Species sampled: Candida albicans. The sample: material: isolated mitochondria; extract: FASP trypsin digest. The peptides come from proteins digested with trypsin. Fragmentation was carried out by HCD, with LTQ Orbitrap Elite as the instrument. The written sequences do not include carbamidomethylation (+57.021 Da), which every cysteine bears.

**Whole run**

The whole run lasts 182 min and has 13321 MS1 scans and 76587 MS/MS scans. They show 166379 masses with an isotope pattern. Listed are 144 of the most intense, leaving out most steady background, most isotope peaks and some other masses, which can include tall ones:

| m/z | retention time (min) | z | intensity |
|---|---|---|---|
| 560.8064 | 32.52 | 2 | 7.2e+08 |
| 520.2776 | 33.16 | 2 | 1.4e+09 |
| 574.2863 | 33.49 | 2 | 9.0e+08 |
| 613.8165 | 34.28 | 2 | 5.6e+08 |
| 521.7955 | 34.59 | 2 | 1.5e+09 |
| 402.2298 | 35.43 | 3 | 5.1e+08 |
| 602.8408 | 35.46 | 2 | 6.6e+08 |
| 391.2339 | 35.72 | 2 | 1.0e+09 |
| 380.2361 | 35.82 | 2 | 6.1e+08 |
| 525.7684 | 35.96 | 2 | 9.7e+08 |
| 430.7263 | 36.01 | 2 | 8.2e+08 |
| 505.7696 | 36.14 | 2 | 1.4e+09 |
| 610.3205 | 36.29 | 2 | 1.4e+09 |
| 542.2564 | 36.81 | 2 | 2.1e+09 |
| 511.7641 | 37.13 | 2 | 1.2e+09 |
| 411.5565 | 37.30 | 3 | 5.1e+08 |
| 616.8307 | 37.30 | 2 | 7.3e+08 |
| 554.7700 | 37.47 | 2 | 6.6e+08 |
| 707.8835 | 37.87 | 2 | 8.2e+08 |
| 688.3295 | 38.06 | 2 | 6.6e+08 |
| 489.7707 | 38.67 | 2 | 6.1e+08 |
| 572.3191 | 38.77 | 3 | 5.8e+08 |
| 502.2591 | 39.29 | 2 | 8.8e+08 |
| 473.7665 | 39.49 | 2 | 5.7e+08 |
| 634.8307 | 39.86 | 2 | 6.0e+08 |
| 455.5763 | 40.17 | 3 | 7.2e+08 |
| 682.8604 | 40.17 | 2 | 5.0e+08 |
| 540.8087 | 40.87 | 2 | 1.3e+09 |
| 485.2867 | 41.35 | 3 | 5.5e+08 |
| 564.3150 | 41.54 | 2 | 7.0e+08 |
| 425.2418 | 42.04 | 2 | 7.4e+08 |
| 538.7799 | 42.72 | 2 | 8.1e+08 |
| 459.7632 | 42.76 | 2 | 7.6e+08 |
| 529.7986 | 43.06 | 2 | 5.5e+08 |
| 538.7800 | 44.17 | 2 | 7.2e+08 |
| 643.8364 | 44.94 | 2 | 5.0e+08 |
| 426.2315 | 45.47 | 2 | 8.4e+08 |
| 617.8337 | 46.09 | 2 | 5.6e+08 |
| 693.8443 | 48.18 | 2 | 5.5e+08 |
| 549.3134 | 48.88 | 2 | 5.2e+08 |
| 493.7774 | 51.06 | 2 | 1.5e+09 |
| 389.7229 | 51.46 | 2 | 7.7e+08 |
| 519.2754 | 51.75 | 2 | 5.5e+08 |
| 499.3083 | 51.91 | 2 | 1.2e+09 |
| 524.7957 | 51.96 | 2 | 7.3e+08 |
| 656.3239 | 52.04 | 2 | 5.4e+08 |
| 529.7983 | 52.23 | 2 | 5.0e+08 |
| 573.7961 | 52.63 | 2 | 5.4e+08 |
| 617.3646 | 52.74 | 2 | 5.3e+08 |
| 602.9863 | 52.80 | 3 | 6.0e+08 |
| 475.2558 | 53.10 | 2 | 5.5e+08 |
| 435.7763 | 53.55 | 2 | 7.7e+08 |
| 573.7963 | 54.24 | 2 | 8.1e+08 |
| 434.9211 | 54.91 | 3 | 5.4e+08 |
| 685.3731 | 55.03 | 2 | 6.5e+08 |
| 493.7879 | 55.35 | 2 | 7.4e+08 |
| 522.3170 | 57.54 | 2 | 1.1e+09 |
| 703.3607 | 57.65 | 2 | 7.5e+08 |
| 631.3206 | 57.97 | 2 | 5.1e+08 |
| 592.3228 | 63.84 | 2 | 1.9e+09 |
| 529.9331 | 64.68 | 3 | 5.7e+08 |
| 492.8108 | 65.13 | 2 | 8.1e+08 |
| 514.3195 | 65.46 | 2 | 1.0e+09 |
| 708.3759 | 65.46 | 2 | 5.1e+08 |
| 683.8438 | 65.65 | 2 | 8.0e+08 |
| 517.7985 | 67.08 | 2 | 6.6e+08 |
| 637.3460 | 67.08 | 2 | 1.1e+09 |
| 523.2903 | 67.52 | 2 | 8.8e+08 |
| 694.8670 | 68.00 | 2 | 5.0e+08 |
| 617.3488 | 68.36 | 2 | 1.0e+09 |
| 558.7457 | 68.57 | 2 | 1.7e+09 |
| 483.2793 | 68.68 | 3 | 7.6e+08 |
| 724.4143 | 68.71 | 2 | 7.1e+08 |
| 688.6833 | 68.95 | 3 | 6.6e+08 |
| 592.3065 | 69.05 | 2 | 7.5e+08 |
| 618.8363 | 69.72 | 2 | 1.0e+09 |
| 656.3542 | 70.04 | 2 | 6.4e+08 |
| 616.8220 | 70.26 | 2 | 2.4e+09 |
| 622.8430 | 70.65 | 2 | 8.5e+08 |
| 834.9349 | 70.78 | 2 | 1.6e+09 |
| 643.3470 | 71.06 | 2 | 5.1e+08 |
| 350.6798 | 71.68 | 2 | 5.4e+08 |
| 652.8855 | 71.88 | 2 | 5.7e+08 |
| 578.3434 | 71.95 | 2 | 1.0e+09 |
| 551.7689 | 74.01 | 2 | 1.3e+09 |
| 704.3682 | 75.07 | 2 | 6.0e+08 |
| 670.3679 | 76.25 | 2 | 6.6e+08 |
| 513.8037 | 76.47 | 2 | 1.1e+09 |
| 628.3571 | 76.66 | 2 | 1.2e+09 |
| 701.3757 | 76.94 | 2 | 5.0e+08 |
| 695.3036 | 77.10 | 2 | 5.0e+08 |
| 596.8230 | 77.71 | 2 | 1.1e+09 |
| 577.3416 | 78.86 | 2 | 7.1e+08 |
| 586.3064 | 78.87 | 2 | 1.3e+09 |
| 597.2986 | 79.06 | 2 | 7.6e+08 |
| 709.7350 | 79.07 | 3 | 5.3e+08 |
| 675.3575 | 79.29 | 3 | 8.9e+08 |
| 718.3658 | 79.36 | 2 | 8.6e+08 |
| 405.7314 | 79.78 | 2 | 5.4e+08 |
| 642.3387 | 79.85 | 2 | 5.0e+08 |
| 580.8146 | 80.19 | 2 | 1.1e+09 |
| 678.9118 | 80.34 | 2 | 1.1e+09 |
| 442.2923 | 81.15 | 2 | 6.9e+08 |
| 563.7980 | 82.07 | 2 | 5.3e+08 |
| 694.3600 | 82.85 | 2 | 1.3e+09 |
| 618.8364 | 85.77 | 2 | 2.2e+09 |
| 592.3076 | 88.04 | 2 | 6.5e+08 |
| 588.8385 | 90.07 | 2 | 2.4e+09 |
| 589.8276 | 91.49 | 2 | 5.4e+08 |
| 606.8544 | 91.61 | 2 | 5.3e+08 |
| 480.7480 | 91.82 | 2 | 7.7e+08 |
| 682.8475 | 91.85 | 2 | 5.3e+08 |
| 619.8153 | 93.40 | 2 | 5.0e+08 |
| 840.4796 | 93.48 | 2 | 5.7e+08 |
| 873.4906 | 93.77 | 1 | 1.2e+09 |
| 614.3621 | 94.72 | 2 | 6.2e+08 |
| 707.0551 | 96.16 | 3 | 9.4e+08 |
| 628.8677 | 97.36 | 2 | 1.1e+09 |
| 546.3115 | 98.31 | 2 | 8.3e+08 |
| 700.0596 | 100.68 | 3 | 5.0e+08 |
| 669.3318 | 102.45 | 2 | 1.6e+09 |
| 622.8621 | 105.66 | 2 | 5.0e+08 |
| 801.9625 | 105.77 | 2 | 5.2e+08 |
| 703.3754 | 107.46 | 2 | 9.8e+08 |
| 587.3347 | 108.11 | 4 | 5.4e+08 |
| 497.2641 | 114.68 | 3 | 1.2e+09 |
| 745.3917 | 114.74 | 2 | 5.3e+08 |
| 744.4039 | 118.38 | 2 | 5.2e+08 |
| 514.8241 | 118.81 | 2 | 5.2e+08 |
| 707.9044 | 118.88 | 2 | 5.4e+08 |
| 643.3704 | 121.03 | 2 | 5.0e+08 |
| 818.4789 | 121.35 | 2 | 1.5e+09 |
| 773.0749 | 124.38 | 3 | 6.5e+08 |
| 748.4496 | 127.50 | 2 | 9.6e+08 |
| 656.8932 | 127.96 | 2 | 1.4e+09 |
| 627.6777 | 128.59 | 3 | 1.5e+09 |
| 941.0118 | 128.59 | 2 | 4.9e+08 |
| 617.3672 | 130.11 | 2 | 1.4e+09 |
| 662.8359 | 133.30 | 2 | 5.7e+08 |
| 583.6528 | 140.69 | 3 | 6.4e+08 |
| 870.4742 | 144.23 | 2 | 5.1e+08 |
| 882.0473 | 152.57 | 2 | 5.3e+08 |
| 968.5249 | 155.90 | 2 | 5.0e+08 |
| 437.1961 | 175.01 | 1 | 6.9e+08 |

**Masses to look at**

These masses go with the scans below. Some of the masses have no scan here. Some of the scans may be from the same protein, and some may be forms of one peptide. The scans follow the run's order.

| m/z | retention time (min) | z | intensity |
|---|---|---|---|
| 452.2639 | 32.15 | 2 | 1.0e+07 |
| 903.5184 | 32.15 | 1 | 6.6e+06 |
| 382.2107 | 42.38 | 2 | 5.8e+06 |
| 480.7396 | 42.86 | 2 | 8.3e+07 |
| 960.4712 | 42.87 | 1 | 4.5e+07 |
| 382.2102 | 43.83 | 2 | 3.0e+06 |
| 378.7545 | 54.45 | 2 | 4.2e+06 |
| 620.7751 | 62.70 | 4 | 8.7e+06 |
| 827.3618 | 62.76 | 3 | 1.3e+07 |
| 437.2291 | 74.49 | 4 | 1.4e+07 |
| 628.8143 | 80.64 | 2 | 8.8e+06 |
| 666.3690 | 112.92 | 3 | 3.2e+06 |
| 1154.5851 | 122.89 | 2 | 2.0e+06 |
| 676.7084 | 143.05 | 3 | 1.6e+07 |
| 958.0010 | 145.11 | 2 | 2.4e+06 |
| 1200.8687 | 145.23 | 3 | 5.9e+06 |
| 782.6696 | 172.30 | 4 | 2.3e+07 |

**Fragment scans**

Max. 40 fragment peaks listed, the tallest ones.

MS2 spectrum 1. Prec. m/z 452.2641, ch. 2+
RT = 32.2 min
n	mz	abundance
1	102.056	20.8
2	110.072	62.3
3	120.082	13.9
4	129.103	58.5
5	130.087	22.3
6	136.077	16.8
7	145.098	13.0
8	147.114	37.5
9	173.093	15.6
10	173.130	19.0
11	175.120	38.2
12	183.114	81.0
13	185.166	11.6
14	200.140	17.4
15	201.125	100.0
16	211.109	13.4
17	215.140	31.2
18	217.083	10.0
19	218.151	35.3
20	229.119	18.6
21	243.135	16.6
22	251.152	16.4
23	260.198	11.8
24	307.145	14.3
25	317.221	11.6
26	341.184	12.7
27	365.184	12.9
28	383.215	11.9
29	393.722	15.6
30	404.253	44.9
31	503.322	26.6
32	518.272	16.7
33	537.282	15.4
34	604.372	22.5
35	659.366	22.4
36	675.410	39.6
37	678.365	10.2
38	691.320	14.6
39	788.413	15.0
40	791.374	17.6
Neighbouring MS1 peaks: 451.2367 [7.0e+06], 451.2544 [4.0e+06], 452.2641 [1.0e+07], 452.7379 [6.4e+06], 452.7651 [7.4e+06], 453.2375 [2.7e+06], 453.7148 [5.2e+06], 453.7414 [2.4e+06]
Peak assignments:
y1 +K 147.114
y2 +A 218.151
y3 +V 317.221
y4 +S 404.253
y5 +V 503.322
y6 +T 604.372
y7 +A 675.410
b2 +EV 229.119
y1-H2O 129.103
y1-NH3 130.087
y2-H2O 200.140
b2-H2O 211.109
a1 102.056
a2 201.125
Ranking:
- EVATVSVAK | 99%
Protein: Peptide hydrolase (APE3, A0A1D8PI95)

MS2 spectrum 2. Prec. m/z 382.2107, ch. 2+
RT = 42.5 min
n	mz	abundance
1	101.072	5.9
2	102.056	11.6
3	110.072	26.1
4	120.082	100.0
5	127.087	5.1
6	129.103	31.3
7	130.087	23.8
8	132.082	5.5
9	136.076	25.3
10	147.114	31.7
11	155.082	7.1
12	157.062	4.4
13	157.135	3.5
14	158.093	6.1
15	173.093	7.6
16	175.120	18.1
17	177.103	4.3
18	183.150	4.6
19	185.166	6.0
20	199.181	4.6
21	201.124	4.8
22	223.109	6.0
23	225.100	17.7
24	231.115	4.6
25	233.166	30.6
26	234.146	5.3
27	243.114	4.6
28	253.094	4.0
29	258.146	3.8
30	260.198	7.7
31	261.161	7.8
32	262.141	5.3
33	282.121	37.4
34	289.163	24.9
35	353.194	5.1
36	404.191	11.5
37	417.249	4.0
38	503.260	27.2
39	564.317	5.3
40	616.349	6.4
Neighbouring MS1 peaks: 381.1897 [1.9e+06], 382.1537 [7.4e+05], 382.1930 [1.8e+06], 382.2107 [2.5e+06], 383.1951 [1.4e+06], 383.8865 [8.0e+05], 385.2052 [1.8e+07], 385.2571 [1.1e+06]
Peak assignments:
y1 +R 175.120
y3 +GG 289.163
y4 +D 404.191
y5 +V 503.260
y6 +L 616.349
b2 +FL 261.161
y1-NH3 158.093
a2 233.166
imm(F) 120.082
Ranking:
- FLVDGGR | 99%
Protein: SUMO family protein (SMT3, Q59W54)

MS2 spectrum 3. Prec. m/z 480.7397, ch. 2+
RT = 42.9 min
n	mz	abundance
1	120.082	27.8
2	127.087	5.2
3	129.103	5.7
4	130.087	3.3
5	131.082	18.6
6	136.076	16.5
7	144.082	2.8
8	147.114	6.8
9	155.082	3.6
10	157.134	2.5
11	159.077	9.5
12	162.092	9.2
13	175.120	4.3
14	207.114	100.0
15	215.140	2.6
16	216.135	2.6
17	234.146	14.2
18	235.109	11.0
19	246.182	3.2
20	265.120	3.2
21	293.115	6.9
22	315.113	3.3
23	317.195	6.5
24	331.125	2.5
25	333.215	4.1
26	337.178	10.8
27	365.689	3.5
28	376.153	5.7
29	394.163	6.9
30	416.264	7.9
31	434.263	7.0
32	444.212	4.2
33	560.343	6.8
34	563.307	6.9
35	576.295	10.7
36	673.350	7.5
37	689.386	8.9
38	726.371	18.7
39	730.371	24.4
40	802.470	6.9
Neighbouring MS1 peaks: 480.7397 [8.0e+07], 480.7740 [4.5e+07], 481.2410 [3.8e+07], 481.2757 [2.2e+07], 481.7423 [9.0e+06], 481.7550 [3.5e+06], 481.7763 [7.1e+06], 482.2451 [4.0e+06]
Peak assignments:
y1 +K 147.114
y2 +S 234.146
y3 +V 333.215
y4 +T 434.263
y5 +E 563.307
y6 +Y 726.371
b2 +SF 235.109
y1-H2O 129.103
y1-NH3 130.087
y2-H2O 216.135
a2 207.114
internal-YE-CO 265.120
internal-YE 293.115
internal-YET-H2O 376.153
internal-YET 394.163
imm(F) 120.082
imm(Y) 136.076
Ranking:
- SFYETVSK | 99%
Protein: NAD(P)H quinone oxidoreductase PST3 (PST3, A0A1D8PT02)

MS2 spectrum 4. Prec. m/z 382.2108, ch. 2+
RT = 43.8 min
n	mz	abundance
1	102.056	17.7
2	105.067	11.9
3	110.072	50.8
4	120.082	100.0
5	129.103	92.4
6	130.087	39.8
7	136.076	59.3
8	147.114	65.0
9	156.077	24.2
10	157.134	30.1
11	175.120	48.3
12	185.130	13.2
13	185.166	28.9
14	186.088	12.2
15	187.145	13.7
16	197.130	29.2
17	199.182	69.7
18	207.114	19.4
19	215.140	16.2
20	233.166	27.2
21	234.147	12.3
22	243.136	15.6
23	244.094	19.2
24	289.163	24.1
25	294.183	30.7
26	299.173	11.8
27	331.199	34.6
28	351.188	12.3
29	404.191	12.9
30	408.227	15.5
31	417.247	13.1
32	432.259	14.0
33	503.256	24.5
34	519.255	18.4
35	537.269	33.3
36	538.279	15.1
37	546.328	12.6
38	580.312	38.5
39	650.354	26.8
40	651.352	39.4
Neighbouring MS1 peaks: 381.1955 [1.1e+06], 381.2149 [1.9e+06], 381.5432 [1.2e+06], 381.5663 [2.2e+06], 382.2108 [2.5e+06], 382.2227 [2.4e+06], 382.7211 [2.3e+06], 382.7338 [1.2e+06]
Same precursor as scan 2. Shared peaks include scan 2's y1, y3, y4 and y5.
Peak assignments:
y1 +R 175.120
y3 +GG 289.163
y4 +D 404.191
y5 +V 503.256
a2 233.166
imm(F) 120.082
Ranking:
- FLVDGGR | 85%
- QGLGGGFK | 5%
More than one peptide fits the precursor and some of the fragments.
Protein: SUMO family protein (SMT3, Q59W54)

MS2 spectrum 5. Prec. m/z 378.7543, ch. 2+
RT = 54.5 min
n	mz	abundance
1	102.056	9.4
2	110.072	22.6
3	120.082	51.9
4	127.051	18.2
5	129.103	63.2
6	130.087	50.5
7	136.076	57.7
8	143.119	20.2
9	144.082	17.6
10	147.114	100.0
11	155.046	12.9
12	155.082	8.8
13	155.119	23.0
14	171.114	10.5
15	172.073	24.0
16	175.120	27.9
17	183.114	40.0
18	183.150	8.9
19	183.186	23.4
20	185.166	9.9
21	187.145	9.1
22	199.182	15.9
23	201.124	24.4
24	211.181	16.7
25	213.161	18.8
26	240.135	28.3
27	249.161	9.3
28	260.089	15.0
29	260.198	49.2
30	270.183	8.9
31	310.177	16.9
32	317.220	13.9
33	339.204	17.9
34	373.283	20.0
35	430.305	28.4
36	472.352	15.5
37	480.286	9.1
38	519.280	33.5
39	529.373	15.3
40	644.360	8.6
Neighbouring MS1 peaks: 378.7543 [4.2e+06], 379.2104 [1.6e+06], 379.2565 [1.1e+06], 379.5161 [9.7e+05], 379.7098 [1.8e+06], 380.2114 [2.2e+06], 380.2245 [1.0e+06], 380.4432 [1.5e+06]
Peak assignments:
y1 +K 147.114
y2 +I 260.198
y3 +L 373.283
y4 +V 472.352
b2 +GN 172.073
y1-H2O 129.103
y1-NH3 130.087
b2-NH3 155.046
b5-NH3 480.286
Ranking:
- GNIVLIK | 98%
Protein: Peptide hydrolase (APE3, A0A1D8PI95)

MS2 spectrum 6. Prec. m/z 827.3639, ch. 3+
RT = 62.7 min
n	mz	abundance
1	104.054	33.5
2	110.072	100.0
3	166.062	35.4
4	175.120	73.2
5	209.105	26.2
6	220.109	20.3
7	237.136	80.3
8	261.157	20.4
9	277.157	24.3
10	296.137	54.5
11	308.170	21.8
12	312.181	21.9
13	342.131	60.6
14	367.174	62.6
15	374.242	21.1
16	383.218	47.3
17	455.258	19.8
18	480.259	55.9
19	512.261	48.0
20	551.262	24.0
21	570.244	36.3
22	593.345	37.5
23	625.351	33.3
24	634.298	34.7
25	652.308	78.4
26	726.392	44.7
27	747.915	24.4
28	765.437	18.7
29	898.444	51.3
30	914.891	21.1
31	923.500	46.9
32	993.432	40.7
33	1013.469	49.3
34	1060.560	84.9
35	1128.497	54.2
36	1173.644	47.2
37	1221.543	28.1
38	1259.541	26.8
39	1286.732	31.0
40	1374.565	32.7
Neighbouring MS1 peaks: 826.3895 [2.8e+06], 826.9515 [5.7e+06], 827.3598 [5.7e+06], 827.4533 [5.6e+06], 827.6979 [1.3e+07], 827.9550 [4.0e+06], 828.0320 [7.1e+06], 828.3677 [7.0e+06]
Peak assignments:
y1 +R 175.120
y2 +H 312.181
y3 +A 383.218
y4 +E 512.261
y5 +I 625.351
y6 +T 726.392
y8 +GD 898.444
y9 +D 1013.469
y10 +D 1128.497
y11 +M 1259.541
y12 +D 1374.565
y16(2+) 914.891
b2 +VH 237.136
b3 +A 308.170
b5 +DQ 551.262
b6 +T 652.308
b9 +PED 993.432
b11 +LD 1221.543
b6-H2O 634.298
internal-HA 209.105
internal-PED 342.131
internal-PEDLD 570.244
imm(M) 104.054
imm(H) 110.072
Ranking:
- VHADQTPEDLDMDDGDTIEAHR | 99%
Protein: SUMO family protein (SMT3, Q59W54)
Another precursor seems to contribute: TGHALLHSLYGQSLR [z=2] - b3 296.137, b4 367.174, b5 480.259, b6 593.345, y8 923.500, y9 1060.560, y10 1173.644, y11 1286.732

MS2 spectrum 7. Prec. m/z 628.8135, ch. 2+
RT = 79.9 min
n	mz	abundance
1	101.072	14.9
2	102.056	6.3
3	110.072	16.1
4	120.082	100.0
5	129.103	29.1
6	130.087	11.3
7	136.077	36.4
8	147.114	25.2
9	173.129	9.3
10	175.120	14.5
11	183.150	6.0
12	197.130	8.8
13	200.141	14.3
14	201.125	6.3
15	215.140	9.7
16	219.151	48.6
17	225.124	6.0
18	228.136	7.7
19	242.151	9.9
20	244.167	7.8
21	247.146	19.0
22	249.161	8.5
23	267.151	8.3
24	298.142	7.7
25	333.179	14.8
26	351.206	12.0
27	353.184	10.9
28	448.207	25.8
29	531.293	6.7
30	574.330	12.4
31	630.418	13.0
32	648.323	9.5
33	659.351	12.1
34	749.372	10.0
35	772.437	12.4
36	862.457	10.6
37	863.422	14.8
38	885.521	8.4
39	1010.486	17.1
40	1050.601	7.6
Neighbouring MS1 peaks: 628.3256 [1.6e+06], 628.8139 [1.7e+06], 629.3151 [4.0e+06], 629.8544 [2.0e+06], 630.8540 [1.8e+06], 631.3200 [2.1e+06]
Peak assignments:
y1 +K 147.114
y3 +FG 351.206
y9 1010.486
b2 +VF 247.146
y1-H2O 129.103
y1-NH3 130.087
a2 219.151
imm(E) 102.056
imm(F) 120.082
Ranking:
- VFNTDTVEFGK | 35%
Protein: 2-(3-amino-3-carboxypropyl)histidine synthase subunit 2-1 (DPH2, Q59SJ9) (or a close relative), if the peptide is right
Another precursor seems to contribute: ELQLIQAGVER [z=2] - y1 175.120, y5 531.293, y6 659.351, y7 772.437, y8 885.521

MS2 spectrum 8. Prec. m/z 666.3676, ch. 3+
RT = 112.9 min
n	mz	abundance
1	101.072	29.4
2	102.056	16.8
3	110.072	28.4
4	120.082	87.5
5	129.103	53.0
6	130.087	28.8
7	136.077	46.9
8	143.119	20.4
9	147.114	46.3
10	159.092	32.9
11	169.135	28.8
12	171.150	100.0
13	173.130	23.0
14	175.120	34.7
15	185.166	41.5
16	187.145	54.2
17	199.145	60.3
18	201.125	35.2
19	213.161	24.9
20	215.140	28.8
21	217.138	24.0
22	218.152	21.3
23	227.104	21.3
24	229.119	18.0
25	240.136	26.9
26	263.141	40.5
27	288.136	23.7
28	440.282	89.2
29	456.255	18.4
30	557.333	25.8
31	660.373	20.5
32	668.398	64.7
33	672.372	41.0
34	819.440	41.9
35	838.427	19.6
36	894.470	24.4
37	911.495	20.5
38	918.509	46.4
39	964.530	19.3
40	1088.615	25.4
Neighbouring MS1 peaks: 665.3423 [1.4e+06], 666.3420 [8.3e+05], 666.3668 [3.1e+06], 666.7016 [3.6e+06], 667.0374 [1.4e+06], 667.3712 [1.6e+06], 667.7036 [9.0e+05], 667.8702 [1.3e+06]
Peak assignments:
y1 +K 147.114
y2 +A 218.152
y5 +PEI 557.333
b2 +VV 199.145
y1-H2O 129.103
y1-NH3 130.087
y2-NH3 201.125
a2 171.150
prec-H2O(3+) 660.373
imm(E) 102.056
imm(H) 110.072
imm(Y) 136.077
Ranking:
- VVLMSDAPHTYLLPEIAK | 60%
Protein: 2-(3-amino-3-carboxypropyl)histidine synthase subunit 2-1 (DPH2, Q59SJ9) (or a close relative), if the peptide is right

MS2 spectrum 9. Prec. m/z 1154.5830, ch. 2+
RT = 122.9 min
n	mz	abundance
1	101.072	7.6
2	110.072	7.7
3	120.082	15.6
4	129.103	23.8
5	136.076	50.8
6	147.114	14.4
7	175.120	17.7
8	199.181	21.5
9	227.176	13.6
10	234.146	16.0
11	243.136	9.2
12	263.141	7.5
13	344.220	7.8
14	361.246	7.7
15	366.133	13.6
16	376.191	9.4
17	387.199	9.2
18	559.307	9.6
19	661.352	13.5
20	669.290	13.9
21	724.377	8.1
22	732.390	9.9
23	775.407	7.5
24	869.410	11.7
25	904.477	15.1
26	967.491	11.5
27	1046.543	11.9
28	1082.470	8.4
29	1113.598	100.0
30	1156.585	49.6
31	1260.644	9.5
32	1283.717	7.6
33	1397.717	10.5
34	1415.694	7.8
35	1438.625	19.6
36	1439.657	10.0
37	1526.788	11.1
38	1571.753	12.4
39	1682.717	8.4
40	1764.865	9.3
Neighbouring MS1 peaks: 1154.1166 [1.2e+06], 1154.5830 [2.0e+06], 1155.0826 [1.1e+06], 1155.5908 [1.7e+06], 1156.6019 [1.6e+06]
Peak assignments:
y1 +K 147.114
y7 661.352
y8 +A 732.390
y13 1113.598
y15 +GI 1283.717
y17 +EN 1526.788
b3 +SDY 366.133
b6 +VGF 669.290
b10 1082.470
y1-H2O 129.103
internal-IE 243.136
internal-YV 263.141
imm(F) 120.082
imm(Y) 136.076
Ranking:
- SDYVGFIENGIPGGGIATGAEGVK | 90%
Protein: Peptide hydrolase (APE3, A0A1D8PI95)

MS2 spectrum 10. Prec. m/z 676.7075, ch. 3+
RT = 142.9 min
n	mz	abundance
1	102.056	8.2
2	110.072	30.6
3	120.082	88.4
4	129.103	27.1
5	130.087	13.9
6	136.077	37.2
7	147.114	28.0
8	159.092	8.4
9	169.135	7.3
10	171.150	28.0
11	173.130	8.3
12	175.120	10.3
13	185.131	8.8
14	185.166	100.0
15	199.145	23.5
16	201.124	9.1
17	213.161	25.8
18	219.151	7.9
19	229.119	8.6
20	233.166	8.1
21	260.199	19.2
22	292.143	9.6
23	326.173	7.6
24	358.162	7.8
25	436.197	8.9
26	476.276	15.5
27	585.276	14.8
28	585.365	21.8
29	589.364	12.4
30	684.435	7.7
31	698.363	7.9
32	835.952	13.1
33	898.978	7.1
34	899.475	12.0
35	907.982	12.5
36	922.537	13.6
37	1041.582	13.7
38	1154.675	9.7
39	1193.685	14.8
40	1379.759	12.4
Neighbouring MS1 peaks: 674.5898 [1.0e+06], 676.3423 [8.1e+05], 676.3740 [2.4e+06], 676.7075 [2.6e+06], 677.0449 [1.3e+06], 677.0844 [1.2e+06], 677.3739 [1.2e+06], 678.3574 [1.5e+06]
Peak assignments:
y1 +K 147.114
y2 +I 260.199
y4 +SE 476.276
y5 +I 589.364
y8 +GYI 922.537
y11 +GTI 1193.685
y12 +W 1379.759
y15(2+) +PGH 835.952
y17(2+) +GS 907.982
b2 +VI 213.161
y1-H2O 129.103
y1-NH3 130.087
y6-H2O 684.435
y17-H2O(2+) 898.978
y17-NH3(2+) 899.475
a2 185.166
internal-IS-CO 173.130
internal-IS 201.124
internal-PGH 292.143
imm(E) 102.056
imm(H) 110.072
imm(Y) 136.077
imm(W) 159.092
Ranking:
- VIGSPGHWGTIGYIISEIK with an M+1 precursor | 99%
Protein: Peptide hydrolase (APE3, A0A1D8PI95)

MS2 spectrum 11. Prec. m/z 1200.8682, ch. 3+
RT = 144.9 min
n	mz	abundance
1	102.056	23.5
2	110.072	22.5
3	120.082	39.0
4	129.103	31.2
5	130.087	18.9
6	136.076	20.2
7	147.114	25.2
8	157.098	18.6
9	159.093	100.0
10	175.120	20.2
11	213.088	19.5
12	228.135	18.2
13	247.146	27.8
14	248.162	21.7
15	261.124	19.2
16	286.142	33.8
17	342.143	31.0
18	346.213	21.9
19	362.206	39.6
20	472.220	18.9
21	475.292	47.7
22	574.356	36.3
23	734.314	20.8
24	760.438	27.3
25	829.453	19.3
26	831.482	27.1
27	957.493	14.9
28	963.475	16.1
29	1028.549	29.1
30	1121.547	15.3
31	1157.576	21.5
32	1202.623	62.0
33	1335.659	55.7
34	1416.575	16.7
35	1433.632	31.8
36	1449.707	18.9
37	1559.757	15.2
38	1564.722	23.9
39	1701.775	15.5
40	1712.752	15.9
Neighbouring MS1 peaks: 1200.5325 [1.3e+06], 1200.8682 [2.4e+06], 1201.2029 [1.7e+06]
Peak assignments:
y1 +K 147.114
y2 +T 248.162
y3 +N 362.206
y4 +I 475.292
y5 +V 574.356
y6 +W 760.438
y7 +A 831.482
y11 1335.659
y12 +N 1449.707
y13 +D 1564.722
b2 +VG 157.098
b3 +E 286.142
b4 +W 472.220
b6 +FD 734.314
y1-NH3 130.087
y27-H2O(2+) 1712.752
a2 129.103
internal-DP 213.088
internal-NL 228.135
imm(E) 102.056
imm(H) 110.072
imm(F) 120.082
imm(Y) 136.076
imm(W) 159.093
Ranking:
- VGEWFDPCYHQLCDNLDNPDYEAWVINTK with an M+2 precursor | 45%
- VGEWFDPCYHQLCDN[Deamidated]LDNPDYEAWVINTK with an M+1 precursor | 40%
- VGEWFDPCYHQ[Deamidated]LCDNLDNPDYEAWVINTK with an M+1 precursor | 10%
A deamidated peptide is hard to tell from a heavier isotope of the unmodified one.
Protein: Peptide hydrolase (APE3, A0A1D8PI95)

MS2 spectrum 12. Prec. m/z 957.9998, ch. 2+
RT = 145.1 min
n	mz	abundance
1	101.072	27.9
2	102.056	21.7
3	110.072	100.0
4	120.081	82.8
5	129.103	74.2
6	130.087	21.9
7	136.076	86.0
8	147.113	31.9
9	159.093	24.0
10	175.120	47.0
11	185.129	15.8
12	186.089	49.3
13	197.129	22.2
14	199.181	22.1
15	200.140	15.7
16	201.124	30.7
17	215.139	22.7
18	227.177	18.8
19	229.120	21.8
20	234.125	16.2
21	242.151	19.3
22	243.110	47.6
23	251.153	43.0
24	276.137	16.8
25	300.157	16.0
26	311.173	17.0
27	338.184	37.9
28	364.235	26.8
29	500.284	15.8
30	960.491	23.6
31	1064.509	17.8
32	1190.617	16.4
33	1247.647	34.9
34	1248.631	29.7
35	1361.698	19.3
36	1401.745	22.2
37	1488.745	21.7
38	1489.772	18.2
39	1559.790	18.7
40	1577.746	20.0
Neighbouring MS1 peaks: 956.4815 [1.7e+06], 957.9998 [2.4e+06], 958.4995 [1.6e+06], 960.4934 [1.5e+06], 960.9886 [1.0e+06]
Peak assignments:
y1 +R 175.120
y4 +EPV 500.284
y10 1190.617
y11 +G 1247.647
y15 1559.790
b2 +NA 186.089
b3 +G 243.110
b4-H2O 338.184
internal-AGI 242.151
imm(E) 102.056
imm(Y) 136.076
Ranking:
- NAGIAGALGAIIYDDEPVR | 90%
Protein: Peptide hydrolase (APE3, A0A1D8PI95)

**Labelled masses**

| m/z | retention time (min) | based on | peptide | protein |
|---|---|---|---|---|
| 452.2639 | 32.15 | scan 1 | EVATVSVAK | APE3 |
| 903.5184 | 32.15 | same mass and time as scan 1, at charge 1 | EVATVSVAK | APE3 |
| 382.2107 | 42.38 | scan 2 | FLVDGGR | SMT3 |
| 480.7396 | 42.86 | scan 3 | SFYETVSK | PST3 |
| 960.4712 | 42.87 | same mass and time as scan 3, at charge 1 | SFYETVSK | PST3 |
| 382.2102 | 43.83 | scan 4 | FLVDGGR | SMT3 |
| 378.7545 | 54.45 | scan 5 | GNIVLIK | APE3 |
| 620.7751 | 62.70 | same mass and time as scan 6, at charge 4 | VHADQTPEDLDMDDGDTIEAHR | SMT3 |
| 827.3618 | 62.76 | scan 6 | VHADQTPEDLDMDDGDTIEAHR | SMT3 |
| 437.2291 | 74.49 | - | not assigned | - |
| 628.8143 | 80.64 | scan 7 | VFNTDTVEFGK (only a guess) | DPH2 (or a close relative), if the peptide is right |
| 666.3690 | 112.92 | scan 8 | VVLMSDAPHTYLLPEIAK (uncertain) | DPH2 (or a close relative), if the peptide is right |
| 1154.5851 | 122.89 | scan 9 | SDYVGFIENGIPGGGIATGAEGVK | APE3 |
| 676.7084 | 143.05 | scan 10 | VIGSPGHWGTIGYIISEIK with an M+1 precursor | APE3 |
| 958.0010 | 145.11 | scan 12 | NAGIAGALGAIIYDDEPVR | APE3 |
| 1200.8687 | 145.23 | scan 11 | VGEWFDPCYHQLCDNLDNPDYEAWVINTK with an M+2 precursor (uncertain) | APE3 |
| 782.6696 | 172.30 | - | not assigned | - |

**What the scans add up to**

- Scans 1, 5, 9, 10, 11 and 12: 6 peptides of Peptide hydrolase (APE3, A0A1D8PI95). These scans cover residues 119-137, 210-216, 228-246, 256-264, 441-464 and 476-504 of its 550 residues.
- Scans 2, 4 and 6: 2 peptides of SUMO family protein (SMT3, Q59W54). These scans cover residues 67-95 of its 102 residues.